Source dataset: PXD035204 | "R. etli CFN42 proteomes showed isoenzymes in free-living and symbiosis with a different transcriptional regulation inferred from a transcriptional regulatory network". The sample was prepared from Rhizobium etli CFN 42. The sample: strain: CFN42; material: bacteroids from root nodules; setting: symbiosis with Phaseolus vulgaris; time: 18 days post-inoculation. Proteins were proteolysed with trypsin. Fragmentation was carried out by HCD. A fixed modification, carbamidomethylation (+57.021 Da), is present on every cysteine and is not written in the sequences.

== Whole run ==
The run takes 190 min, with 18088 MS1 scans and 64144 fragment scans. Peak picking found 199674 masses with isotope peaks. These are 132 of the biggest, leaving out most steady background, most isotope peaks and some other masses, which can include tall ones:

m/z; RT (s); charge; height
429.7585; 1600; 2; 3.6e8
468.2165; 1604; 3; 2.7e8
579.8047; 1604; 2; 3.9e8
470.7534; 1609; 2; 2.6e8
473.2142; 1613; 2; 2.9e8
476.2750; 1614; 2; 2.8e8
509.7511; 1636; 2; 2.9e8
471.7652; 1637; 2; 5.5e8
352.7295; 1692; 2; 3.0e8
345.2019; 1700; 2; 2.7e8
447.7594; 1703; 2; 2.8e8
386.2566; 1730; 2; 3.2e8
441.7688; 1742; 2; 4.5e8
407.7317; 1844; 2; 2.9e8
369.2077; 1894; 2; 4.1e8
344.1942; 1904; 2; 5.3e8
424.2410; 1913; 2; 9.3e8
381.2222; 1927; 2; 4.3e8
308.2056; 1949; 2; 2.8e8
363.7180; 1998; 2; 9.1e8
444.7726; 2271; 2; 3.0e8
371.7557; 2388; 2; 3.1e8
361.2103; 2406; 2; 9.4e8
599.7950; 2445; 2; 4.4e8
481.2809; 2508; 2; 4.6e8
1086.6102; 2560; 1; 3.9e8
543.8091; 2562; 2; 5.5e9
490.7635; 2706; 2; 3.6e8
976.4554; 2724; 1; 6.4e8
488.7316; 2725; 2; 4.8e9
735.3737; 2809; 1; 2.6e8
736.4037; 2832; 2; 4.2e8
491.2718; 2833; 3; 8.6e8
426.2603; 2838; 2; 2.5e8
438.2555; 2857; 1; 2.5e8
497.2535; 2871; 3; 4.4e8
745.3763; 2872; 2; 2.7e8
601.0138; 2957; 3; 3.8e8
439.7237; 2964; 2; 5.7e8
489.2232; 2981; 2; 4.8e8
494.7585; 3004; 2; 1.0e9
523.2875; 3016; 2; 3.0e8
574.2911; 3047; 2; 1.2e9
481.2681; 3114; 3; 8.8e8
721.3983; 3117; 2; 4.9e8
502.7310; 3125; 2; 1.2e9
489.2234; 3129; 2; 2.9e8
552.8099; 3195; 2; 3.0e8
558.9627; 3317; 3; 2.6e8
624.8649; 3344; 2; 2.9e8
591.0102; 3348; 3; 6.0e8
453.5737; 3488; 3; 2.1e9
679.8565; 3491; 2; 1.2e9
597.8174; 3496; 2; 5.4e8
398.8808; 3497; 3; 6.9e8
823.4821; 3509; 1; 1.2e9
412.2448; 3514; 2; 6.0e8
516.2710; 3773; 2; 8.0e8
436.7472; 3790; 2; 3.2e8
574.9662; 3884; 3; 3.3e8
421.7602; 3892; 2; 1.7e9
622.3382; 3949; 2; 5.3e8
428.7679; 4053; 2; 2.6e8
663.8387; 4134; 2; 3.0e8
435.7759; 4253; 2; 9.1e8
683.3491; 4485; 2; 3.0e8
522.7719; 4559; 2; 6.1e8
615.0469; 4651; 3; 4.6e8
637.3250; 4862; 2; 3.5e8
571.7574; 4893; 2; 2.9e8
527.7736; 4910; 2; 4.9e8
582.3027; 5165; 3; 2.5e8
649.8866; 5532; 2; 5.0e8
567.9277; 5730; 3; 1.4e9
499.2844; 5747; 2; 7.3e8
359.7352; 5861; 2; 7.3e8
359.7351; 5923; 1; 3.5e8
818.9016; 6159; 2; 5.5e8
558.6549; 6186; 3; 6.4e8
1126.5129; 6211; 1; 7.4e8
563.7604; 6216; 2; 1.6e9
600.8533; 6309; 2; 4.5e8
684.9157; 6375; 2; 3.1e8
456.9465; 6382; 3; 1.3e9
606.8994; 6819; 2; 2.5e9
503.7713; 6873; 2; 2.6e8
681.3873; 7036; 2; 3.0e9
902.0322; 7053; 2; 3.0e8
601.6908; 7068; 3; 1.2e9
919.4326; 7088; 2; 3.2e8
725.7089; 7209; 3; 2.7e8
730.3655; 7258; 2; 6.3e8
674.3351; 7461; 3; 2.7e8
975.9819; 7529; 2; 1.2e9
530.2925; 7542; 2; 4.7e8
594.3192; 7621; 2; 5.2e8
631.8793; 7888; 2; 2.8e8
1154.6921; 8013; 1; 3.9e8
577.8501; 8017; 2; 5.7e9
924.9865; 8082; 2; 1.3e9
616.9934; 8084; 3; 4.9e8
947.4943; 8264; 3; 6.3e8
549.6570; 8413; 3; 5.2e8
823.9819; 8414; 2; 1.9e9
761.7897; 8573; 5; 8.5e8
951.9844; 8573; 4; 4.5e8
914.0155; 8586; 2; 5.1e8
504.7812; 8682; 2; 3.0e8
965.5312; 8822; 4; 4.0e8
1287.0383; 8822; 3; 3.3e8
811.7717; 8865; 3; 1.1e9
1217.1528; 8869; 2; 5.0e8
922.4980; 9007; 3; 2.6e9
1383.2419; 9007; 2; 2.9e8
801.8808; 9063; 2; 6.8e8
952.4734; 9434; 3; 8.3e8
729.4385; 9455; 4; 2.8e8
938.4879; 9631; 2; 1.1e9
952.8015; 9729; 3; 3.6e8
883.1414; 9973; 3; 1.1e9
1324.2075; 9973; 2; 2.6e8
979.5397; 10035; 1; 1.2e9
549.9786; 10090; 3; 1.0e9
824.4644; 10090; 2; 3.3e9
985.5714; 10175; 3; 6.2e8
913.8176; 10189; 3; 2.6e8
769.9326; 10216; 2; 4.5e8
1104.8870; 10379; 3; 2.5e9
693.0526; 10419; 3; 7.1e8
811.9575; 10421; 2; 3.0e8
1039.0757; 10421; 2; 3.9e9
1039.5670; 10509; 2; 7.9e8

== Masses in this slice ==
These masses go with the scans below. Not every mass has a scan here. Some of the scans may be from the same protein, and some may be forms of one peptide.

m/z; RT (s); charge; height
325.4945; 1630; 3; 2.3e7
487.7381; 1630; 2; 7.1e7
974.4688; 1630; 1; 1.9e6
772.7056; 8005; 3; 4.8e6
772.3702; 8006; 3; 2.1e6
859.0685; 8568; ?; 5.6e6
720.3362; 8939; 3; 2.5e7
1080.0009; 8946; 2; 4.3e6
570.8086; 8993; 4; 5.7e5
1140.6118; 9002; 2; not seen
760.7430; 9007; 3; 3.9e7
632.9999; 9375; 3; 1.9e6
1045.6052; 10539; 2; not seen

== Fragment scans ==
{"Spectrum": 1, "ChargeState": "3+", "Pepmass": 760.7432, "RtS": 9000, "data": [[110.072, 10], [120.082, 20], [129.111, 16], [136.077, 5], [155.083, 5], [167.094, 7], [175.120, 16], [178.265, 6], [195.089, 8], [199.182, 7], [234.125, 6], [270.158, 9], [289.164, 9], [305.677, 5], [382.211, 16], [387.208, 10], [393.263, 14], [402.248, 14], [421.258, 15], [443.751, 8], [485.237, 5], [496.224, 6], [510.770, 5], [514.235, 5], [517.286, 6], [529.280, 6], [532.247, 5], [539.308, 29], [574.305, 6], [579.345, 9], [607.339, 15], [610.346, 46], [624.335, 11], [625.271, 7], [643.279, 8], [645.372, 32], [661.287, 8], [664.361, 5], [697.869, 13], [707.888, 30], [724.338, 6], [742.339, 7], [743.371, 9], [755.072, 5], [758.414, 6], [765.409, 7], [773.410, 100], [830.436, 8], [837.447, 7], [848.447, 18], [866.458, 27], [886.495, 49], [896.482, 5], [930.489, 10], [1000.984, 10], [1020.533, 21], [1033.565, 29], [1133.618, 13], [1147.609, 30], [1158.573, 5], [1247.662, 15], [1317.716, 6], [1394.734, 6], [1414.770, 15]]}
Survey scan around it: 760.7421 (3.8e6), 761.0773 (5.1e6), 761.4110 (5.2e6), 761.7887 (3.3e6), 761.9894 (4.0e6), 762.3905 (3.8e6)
Peak annotations:
- 175.12: y(1)+
- 289.16: y(2)+
- 402.25: y(3)+
- 539.31: y(4)+
- 270.16: y(4)++
- 610.35: y(5)+
- 305.68: y(5)++
- 773.41: y(6)+
- 387.21: y(6)++
- 886.50: y(7)+
- 443.75: y(7)++
- 1033.57: y(8)+
- 517.29: y(8)++
- 1147.61: y(9)+
- 574.31: y(9)++
- 1317.72: y(11)+
- 1414.77: y(12)+
- 707.89: y(12)++
- 758.41: y(13)++
- 837.45: y(15)++
- 930.49: y(16)++
- 421.26: b(4)+
- 607.34: b(5)+
- 664.36: b(6)+
- 765.41: b(7)+
- 866.46: b(8)+
- 1020.53: b(10)+
- 510.77: b(10)++
- 1133.62: b(11)+
- 1247.66: b(12)+
- 624.34: b(12)++
- 1394.73: b(13)+
- 697.87: b(13)++
- 848.45: b(8)-H2O+
- 199.18: a(2)+
- 393.26: a(4)+
- 579.35: a(5)+
- 755.07: precursor-NH3+++
- 155.08: int. PG
- 167.09: int. GH-CO
- 195.09: int. GH
- 382.21: int. PGLN
- 529.28: int. PGLNF
- 110.07: H immonium
- 120.08: F immonium
- 136.08: Y immonium
Possible peptides:
  LLGHWGTTPGLNFLYAHLNR (prob. 50%)
  LLGHWGTTPGLNFIYAHLNR (prob. 50%)
I/L variants: identical fragment masses.

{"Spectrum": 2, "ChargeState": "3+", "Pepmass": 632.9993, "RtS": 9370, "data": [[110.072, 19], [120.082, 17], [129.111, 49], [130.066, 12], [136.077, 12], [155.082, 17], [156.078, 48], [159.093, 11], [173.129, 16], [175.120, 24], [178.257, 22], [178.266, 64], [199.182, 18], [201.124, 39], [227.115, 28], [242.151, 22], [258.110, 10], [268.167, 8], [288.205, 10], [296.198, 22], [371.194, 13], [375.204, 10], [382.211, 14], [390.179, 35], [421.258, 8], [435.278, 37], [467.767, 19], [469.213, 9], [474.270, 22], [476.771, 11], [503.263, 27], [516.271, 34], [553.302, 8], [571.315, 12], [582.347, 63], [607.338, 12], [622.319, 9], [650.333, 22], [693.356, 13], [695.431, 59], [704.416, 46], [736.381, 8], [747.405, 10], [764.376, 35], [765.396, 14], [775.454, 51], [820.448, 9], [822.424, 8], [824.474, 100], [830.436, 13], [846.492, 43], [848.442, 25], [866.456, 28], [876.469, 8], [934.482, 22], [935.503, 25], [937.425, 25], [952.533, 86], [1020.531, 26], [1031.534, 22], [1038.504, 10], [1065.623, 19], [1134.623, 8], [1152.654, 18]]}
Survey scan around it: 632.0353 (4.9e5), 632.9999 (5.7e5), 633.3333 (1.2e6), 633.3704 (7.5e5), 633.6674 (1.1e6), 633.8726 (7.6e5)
Peak annotations:
- 156.08: y(1)+
- 227.12: y(2)+
- 390.18: y(3)+
- 503.26: y(4)+
- 650.33: y(5)+
- 764.38: y(6)+
- 934.48: y(8)+
- 1031.53: y(9)+
- 516.27: y(9)++
- 421.26: b(4)+
- 607.34: b(5)+
- 866.46: b(8)+
- 1020.53: b(10)+
- 848.44: b(8)-H2O+
- 199.18: a(2)+
- 268.17: int. PGL
- 375.20: int. LNF
- 382.21: int. PGLN
- 110.07: H immonium
- 120.08: F immonium
- 136.08: Y immonium
- 159.09: W immonium
Possible peptides:
  LLGHWGTTPGLNFLYAH (prob. 50%)
  LLGHWGTTPGLNFIYAH (prob. 50%)
I/L variants: identical fragment masses.

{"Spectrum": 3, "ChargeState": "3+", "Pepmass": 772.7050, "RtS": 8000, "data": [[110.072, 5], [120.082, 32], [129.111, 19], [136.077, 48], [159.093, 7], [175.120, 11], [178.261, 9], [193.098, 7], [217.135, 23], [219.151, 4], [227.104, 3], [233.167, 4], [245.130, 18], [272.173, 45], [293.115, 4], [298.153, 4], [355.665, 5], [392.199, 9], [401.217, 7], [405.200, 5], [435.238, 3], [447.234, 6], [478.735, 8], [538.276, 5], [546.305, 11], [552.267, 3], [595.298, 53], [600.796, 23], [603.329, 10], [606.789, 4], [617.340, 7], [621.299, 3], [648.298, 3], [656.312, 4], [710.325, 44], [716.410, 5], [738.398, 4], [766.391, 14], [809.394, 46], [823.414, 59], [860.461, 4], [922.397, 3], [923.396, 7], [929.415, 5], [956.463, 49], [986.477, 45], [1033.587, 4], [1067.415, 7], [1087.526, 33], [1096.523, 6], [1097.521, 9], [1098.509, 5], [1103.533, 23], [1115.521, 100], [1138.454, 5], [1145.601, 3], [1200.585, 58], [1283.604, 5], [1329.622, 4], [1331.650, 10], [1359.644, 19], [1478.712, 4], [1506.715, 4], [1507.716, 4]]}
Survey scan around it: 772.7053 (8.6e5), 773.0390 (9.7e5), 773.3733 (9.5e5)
Peak annotations:
- 175.12: y(1)+
- 272.17: y(2)+
- 401.22: y(3)+
- 538.28: y(4)+
- 595.30: y(5)+
- 298.15: y(5)++
- 710.33: y(6)+
- 355.67: y(6)++
- 809.39: y(7)+
- 405.20: y(7)++
- 956.46: y(8)+
- 478.74: y(8)++
- 1103.53: y(9)+
- 552.27: y(9)++
- 1200.59: y(10)+
- 600.80: y(10)++
- 1329.62: y(11)+
- 546.31: b(4)+
- 603.33: b(5)+
- 766.39: b(6)+
- 823.41: b(7)+
- 986.48: b(8)+
- 1115.52: b(9)+
- 606.79: b(10)++
- 1359.64: b(11)+
- 1506.72: b(12)+
- 656.31: y(11)-H2O++
- 738.40: a(6)+
- 1087.53: a(9)+
- 1331.65: a(11)+
- 1478.71: a(12)+
- 217.14: int. PF-CO
- 227.10: int. EP
- 245.13: int. PF
- 293.12: int. YE
- 392.20: int. PFF
- 110.07: H immonium
- 120.08: F immonium
- 136.08: Y immonium
- 1507.72: b(12)+ isotope
Possible peptides:
  RLFEGYGYEPFFVDGHEPR via the M+1 peak (prob. 99%)

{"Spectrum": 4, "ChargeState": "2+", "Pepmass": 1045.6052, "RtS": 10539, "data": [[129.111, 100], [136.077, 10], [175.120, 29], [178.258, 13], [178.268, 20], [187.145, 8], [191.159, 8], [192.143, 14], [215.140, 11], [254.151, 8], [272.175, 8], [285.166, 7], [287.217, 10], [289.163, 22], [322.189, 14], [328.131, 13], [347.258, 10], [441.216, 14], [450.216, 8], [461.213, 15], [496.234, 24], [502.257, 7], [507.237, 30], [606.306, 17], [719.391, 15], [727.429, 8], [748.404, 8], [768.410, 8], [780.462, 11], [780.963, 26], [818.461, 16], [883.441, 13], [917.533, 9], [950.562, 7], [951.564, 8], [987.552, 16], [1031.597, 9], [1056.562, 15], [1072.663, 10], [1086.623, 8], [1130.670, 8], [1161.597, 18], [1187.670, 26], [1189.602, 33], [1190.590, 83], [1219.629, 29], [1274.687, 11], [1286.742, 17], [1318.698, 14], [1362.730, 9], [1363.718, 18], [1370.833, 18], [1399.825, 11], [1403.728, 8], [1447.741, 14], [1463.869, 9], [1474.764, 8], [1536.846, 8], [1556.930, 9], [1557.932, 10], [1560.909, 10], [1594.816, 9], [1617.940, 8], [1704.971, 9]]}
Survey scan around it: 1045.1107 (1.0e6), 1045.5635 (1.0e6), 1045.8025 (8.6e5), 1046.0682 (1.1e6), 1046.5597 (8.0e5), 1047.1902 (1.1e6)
Peak annotations:
- 175.12: y(1)+
- 1072.66: y(9)+
- 1370.83: y(12)+
- 1556.93: y(14)+
- 136.08: Y immonium
- 1557.93: y(14)+ isotope
Possible peptides:
  AANYLSVGQIYLLANPLLR via the M+1 peak (prob. 40%)

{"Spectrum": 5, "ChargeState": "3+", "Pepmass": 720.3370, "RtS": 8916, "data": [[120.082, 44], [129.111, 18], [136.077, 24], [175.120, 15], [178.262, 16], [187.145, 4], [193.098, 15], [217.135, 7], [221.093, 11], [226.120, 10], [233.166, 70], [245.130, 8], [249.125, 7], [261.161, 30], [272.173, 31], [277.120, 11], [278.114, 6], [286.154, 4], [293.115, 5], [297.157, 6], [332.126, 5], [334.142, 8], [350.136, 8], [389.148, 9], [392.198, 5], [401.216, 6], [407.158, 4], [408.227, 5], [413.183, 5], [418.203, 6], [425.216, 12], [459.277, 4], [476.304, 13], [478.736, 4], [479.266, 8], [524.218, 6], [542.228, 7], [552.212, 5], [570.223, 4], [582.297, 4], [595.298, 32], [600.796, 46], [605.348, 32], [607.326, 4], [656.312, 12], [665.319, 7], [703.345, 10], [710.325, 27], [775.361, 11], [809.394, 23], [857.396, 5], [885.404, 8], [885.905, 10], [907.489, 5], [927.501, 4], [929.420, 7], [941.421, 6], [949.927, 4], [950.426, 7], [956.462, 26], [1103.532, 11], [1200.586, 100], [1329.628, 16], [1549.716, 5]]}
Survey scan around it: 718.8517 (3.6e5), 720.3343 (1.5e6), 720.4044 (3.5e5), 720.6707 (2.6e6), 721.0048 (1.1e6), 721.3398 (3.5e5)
Peak annotations:
- 175.12: y(1)+
- 272.17: y(2)+
- 401.22: y(3)+
- 595.30: y(5)+
- 710.33: y(6)+
- 809.39: y(7)+
- 956.46: y(8)+
- 478.74: y(8)++
- 1103.53: y(9)+
- 1200.59: y(10)+
- 600.80: y(10)++
- 1329.63: y(11)+
- 665.32: y(11)++
- 1549.72: y(13)+
- 775.36: y(13)++
- 885.40: y(15)++
- 949.93: y(16)++
- 261.16: b(2)+
- 656.31: y(11)-H2O++
- 233.17: a(2)+
- 193.10: int. GY-CO
- 217.14: int. PF-CO
- 221.09: int. GY
- 245.13: int. PF
- 249.13: int. FE-CO
- 277.12: int. FE
- 278.11: int. GYG
- 293.12: int. YE
- 332.13: int. EGY-H2O
- 334.14: int. FEG
- 350.14: int. EGY
- 392.20: int. PFF
- 407.16: int. EGYG
- 120.08: F immonium
- 136.08: Y immonium
- 885.91: y(15)++ isotope
- 950.43: y(16)++ isotope
Possible peptides:
  LFEGYGYEPFFVDGHEPR (prob. 99%)

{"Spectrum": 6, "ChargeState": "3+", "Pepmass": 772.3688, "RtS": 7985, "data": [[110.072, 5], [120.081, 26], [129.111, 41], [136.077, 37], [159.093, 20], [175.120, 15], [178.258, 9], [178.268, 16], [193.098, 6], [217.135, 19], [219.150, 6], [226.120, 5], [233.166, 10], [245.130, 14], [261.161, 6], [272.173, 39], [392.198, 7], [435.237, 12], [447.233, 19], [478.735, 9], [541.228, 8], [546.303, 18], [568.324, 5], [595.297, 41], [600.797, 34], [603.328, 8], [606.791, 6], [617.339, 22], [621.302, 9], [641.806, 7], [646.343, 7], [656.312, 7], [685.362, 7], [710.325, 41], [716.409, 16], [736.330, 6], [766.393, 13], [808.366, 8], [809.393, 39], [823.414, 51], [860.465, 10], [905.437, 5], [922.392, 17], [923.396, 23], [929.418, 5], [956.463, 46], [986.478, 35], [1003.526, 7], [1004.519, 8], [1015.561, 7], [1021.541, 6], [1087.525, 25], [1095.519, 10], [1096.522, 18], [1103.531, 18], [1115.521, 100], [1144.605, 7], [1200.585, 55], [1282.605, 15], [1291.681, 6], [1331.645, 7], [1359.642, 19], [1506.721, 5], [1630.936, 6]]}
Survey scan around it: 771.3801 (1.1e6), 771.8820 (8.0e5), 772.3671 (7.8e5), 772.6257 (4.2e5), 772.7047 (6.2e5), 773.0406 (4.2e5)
Against scan 5, this peptide measures about 156.10 Da heavier. Shared peaks include scan 5's y(5)+, y(6)+, y(7)+, y(8)+, y(8)++, y(9)+, y(10)+ and y(10)++.
Peak annotations:
- 175.12: y(1)+
- 272.17: y(2)+
- 595.30: y(5)+
- 710.33: y(6)+
- 809.39: y(7)+
- 956.46: y(8)+
- 478.74: y(8)++
- 1103.53: y(9)+
- 1200.59: y(10)+
- 600.80: y(10)++
- 546.30: b(4)+
- 603.33: b(5)+
- 766.39: b(6)+
- 823.41: b(7)+
- 986.48: b(8)+
- 1115.52: b(9)+
- 606.79: b(10)++
- 1359.64: b(11)+
- 1506.72: b(12)+
- 656.31: y(11)-H2O++
- 1087.53: a(9)+
- 1331.65: a(11)+
- 217.14: int. PF-CO
- 233.17: int. LF-CO
- 245.13: int. PF
- 261.16: int. LF
- 392.20: int. PFF
- 110.07: H immonium
- 120.08: F immonium
- 136.08: Y immonium
Possible peptides:
  RLFEGYGYEPFFVDGHEPR (prob. 99%)

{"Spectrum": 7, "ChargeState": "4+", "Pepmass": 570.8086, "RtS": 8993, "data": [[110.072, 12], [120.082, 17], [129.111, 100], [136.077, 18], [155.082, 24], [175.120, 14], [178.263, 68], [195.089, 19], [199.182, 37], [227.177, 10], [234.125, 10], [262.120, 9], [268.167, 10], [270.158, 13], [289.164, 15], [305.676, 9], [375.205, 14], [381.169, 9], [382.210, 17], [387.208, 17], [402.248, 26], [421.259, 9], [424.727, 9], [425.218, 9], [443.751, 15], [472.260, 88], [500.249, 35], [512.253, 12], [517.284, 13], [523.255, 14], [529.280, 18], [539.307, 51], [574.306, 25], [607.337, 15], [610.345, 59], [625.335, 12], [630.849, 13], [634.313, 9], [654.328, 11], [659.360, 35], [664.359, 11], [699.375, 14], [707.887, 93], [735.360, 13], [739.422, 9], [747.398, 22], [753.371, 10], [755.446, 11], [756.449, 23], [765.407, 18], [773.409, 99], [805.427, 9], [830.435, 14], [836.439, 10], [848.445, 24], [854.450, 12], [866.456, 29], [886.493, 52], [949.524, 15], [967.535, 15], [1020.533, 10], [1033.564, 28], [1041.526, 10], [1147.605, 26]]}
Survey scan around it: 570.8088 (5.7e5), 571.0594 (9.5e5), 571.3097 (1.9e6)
Peak annotations:
- 175.12: y(1)+
- 289.16: y(2)+
- 402.25: y(3)+
- 539.31: y(4)+
- 270.16: y(4)++
- 610.35: y(5)+
- 305.68: y(5)++
- 773.41: y(6)+
- 387.21: y(6)++
- 886.49: y(7)+
- 443.75: y(7)++
- 1033.56: y(8)+
- 517.28: y(8)++
- 1147.61: y(9)+
- 574.31: y(9)++
- 630.85: y(10)++
- 659.36: y(11)++
- 707.89: y(12)++
- 472.26: y(12)+++
- 227.18: b(2)+
- 421.26: b(4)+
- 607.34: b(5)+
- 664.36: b(6)+
- 765.41: b(7)+
- 866.46: b(8)+
- 1020.53: b(10)+
- 699.38: y(12)-NH3++
- 747.40: b(7)-H2O+
- 848.45: b(8)-H2O+
- 424.73: b(8)-H2O++
- 199.18: a(2)+
- 155.08: int. PG
- 195.09: int. GH
- 234.13: int. NF-CO
- 262.12: int. NF
- 268.17: int. PGL
- 375.21: int. LNF
- 381.17: int. GHW
- 382.21: int. PGLN
- 529.28: int. PGLNF
- 110.07: H immonium
- 120.08: F immonium
- 136.08: Y immonium
Possible peptides:
  LLGHWGTTPGLNFLYAHLNR (prob. 50%)
  LLGHWGTTPGLNFIYAHLNR (prob. 50%)
I/L variants: identical fragment masses.

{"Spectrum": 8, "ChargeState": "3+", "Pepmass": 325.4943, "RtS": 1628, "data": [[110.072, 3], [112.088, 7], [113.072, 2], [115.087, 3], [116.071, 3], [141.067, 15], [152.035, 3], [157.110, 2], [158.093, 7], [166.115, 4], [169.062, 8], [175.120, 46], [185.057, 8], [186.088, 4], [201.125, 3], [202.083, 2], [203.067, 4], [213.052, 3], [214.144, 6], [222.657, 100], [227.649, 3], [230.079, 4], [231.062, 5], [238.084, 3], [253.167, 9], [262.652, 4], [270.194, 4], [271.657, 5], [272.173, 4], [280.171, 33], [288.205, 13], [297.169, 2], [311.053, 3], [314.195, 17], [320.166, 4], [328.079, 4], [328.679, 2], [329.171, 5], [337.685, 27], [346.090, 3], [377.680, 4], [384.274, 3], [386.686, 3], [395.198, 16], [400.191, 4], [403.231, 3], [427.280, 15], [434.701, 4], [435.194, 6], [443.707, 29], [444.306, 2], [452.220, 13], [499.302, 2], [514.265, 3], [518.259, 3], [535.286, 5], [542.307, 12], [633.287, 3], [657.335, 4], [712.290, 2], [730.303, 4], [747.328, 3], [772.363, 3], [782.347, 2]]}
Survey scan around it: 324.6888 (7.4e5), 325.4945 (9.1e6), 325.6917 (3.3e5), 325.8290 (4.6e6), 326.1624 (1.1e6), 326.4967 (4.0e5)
Peak annotations:
- 175.12: y(1)+
- 166.12: y(2)++
- 444.31: y(3)+
- 222.66: y(3)++
- 280.17: y(4)++
- 337.69: y(5)++
- 395.20: y(6)++
- 452.22: y(7)++
- 186.09: b(2)+
- 157.11: y(1)-H2O+
- 314.20: y(2)-NH3+
- 427.28: y(3)-NH3+
- 214.14: y(3)-NH3++
- 542.31: y(4)-NH3+
- 271.66: y(4)-NH3++
- 657.34: y(5)-NH3+
- 328.68: y(5)-H2O++
- 329.17: y(5)-NH3++
- 772.36: y(6)-NH3+
- 386.69: y(6)-NH3++
- 443.71: y(7)-NH3++
- 169.06: b(2)-NH3+
- 782.35: b(7)-H2O+
- 158.09: a(2)+
- 202.08: int. ND-CO
- 203.07: int. DD-CO
- 230.08: int. ND
- 231.06: int. DD
- 270.19: int. LR
- 346.09: int. DDD
- 112.09: R-NH3 immonium
Possible peptides:
  ANDDDLRR (prob. 99%)

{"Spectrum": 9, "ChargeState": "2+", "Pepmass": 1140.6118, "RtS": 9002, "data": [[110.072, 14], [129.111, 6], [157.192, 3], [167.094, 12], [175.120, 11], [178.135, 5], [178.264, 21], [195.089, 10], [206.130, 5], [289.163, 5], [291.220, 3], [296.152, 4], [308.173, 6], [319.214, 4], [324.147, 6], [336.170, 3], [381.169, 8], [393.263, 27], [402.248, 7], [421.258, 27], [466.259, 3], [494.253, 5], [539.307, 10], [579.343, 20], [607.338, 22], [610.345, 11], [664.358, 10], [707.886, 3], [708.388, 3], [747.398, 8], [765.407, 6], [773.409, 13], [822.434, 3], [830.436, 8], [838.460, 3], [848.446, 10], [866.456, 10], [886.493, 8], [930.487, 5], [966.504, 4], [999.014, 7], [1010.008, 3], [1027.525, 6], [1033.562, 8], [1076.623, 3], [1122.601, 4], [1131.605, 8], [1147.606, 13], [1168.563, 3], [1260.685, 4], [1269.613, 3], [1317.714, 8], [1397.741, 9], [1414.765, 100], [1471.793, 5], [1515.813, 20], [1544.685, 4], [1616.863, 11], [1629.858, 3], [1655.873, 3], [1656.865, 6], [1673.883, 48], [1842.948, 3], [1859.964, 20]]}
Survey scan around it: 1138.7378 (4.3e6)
Peak annotations:
- 175.12: y(1)+
- 289.16: y(2)+
- 402.25: y(3)+
- 539.31: y(4)+
- 610.35: y(5)+
- 773.41: y(6)+
- 886.49: y(7)+
- 1033.56: y(8)+
- 1147.61: y(9)+
- 1260.69: y(10)+
- 1317.71: y(11)+
- 1414.77: y(12)+
- 707.89: y(12)++
- 1515.81: y(13)+
- 1616.86: y(14)+
- 1673.88: y(15)+
- 1859.96: y(16)+
- 930.49: y(16)++
- 999.01: y(17)++
- 1027.53: y(18)++
- 421.26: b(4)+
- 607.34: b(5)+
- 664.36: b(6)+
- 765.41: b(7)+
- 866.46: b(8)+
- 1397.74: y(12)-NH3+
- 1655.87: y(15)-H2O+
- 1656.87: y(15)-NH3+
- 1842.95: y(16)-NH3+
- 747.40: b(7)-H2O+
- 848.45: b(8)-H2O+
- 393.26: a(4)+
- 579.34: a(5)+
- 838.46: a(8)+
- 1131.61: precursor-H2O++
- 167.09: int. GH-CO
- 195.09: int. GH
- 296.15: int. HW-CO
- 308.17: int. LGH
- 324.15: int. HW
- 381.17: int. GHW
- 494.25: int. LGHW
- 110.07: H immonium
- 708.39: y(12)++ isotope
Possible peptides:
  LLGHWGTTPGLNFLYAHLNR (prob. 50%)
  LLGHWGTTPGLNFIYAHLNR (prob. 50%)
I/L variants: identical fragment masses.

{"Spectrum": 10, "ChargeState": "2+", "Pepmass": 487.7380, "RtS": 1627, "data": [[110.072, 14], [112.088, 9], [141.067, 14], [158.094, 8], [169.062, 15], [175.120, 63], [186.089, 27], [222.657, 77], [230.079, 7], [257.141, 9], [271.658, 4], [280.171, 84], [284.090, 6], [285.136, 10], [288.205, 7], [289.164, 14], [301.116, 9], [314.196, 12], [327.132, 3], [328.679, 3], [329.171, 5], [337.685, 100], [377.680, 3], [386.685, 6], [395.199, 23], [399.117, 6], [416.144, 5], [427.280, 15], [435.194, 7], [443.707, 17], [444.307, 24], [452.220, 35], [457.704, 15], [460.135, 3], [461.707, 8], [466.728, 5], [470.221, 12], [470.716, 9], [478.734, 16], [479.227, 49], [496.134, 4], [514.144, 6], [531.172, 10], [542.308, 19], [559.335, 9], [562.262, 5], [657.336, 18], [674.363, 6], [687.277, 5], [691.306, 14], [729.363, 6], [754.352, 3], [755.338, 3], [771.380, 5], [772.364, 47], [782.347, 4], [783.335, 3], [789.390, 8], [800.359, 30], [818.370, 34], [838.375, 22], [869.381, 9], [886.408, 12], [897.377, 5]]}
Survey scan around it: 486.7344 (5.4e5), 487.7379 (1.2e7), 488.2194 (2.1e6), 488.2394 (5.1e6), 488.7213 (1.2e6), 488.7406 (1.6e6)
Same neutral mass as scan 8, at another charge and at about the same time. The peaks in common include that scan's b(2)+, y(1)+, y(3)+, y(4)++, y(5)++, y(6)++ and y(7)++.
Peak annotations:
- 175.12: y(1)+
- 444.31: y(3)+
- 559.34: y(4)+
- 280.17: y(4)++
- 674.36: y(5)+
- 337.69: y(5)++
- 789.39: y(6)+
- 395.20: y(6)++
- 452.22: y(7)++
- 186.09: b(2)+
- 301.12: b(3)+
- 416.14: b(4)+
- 531.17: b(5)+
- 800.36: b(7)+
- 314.20: y(2)-NH3+
- 427.28: y(3)-NH3+
- 542.31: y(4)-NH3+
- 271.66: y(4)-NH3++
- 657.34: y(5)-NH3+
- 328.68: y(5)-H2O++
- 329.17: y(5)-NH3++
- 771.38: y(6)-H2O+
- 772.36: y(6)-NH3+
- 386.69: y(6)-NH3++
- 886.41: y(7)-NH3+
- 443.71: y(7)-NH3++
- 169.06: b(2)-NH3+
- 284.09: b(3)-NH3+
- 399.12: b(4)-NH3+
- 514.14: b(5)-NH3+
- 782.35: b(7)-H2O+
- 783.34: b(7)-NH3+
- 158.09: a(2)+
- 478.73: precursor-H2O++
- 479.23: precursor-NH3++
- 230.08: int. ND
- 460.14: int. NDDD
- 112.09: R-NH3 immonium
Possible peptides:
  ANDDDLRR (prob. 99%)

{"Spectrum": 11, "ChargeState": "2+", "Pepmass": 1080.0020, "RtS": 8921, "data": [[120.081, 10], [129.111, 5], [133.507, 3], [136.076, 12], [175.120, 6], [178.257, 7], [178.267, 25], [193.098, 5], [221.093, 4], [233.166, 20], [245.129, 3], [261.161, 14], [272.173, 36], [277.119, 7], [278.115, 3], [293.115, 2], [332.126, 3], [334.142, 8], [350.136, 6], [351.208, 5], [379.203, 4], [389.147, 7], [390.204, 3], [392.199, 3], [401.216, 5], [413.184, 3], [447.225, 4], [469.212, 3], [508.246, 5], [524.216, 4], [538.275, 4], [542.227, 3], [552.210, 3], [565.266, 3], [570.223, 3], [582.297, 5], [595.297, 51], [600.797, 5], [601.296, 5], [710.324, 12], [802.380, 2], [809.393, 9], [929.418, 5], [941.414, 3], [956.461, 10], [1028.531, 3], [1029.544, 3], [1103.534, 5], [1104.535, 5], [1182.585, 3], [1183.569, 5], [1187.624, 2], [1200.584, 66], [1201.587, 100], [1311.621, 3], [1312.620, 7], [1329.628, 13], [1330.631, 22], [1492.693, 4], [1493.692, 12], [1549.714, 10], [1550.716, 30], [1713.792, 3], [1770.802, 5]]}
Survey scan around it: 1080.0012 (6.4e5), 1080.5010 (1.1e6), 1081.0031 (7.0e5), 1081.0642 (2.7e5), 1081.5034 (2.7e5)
Same neutral mass as scan 5, in a different charge state and at about the same time. Shared peaks include scan 5's y(6)+, y(7)+, y(8)+, y(9)+, y(10)+, y(10)++, y(11)+ and y(13)+.
Peak annotations:
- 175.12: y(1)+
- 272.17: y(2)+
- 401.22: y(3)+
- 538.28: y(4)+
- 595.30: y(5)+
- 710.32: y(6)+
- 809.39: y(7)+
- 956.46: y(8)+
- 1103.53: y(9)+
- 1200.58: y(10)+
- 600.80: y(10)++
- 1329.63: y(11)+
- 1492.69: y(12)+
- 1549.71: y(13)+
- 261.16: b(2)+
- 390.20: b(3)+
- 447.23: b(4)+
- 1182.59: y(10)-H2O+
- 1311.62: y(11)-H2O+
- 941.41: b(8)-H2O+
- 233.17: a(2)+
- 193.10: int. GY-CO
- 221.09: int. GY
- 245.13: int. PF
- 277.12: int. FE
- 278.12: int. GYG
- 293.12: int. YE
- 332.13: int. EGY-H2O
- 334.14: int. FEG
- 350.14: int. EGY
- 392.20: int. PFF
- 120.08: F immonium
- 136.08: Y immonium
- 601.30: y(10)++ isotope
- 1104.54: y(9)+ isotope
Possible peptides:
  LFEGYGYEPFFVDGHEPR (prob. 99%)

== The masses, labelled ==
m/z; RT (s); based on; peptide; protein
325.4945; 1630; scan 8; ANDDDLRR; Probable phosphoketolase (Q2K4N7)
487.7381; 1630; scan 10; ANDDDLRR; Probable phosphoketolase (Q2K4N7)
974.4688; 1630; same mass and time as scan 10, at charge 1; ANDDDLRR; Probable phosphoketolase (Q2K4N7)
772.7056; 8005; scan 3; RLFEGYGYEPFFVDGHEPR via the M+1 peak; Probable phosphoketolase (Q2K4N7)
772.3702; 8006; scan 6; RLFEGYGYEPFFVDGHEPR; Probable phosphoketolase (Q2K4N7)
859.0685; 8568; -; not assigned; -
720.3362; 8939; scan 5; LFEGYGYEPFFVDGHEPR; Probable phosphoketolase (Q2K4N7)
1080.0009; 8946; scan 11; LFEGYGYEPFFVDGHEPR; Probable phosphoketolase (Q2K4N7)
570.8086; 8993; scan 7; LLGHWGTTPGLNFLYAHLNR (I or L uncertain); Probable phosphoketolase (Q2K4N7)
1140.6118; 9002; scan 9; LLGHWGTTPGLNFLYAHLNR (I or L uncertain); Probable phosphoketolase (Q2K4N7)
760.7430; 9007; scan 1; LLGHWGTTPGLNFLYAHLNR (I or L uncertain); Probable phosphoketolase (Q2K4N7)
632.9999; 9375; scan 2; LLGHWGTTPGLNFLYAH (I or L uncertain); Probable phosphoketolase (Q2K4N7)
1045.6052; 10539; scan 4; AANYLSVGQIYLLANPLLR via the M+1 peak (only a guess); Probable phosphoketolase (Q2K4N7), if the peptide is right

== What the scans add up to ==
- Scans 1, 2, 3, 5, 6, 7, 8, 9, 10 and 11: 5 peptides of Probable phosphoketolase (RHE_CH03442, Q2K4N7). These scans cover residues 55-74 and 222-247 of its 795 residues. Scan 4 may belong here too.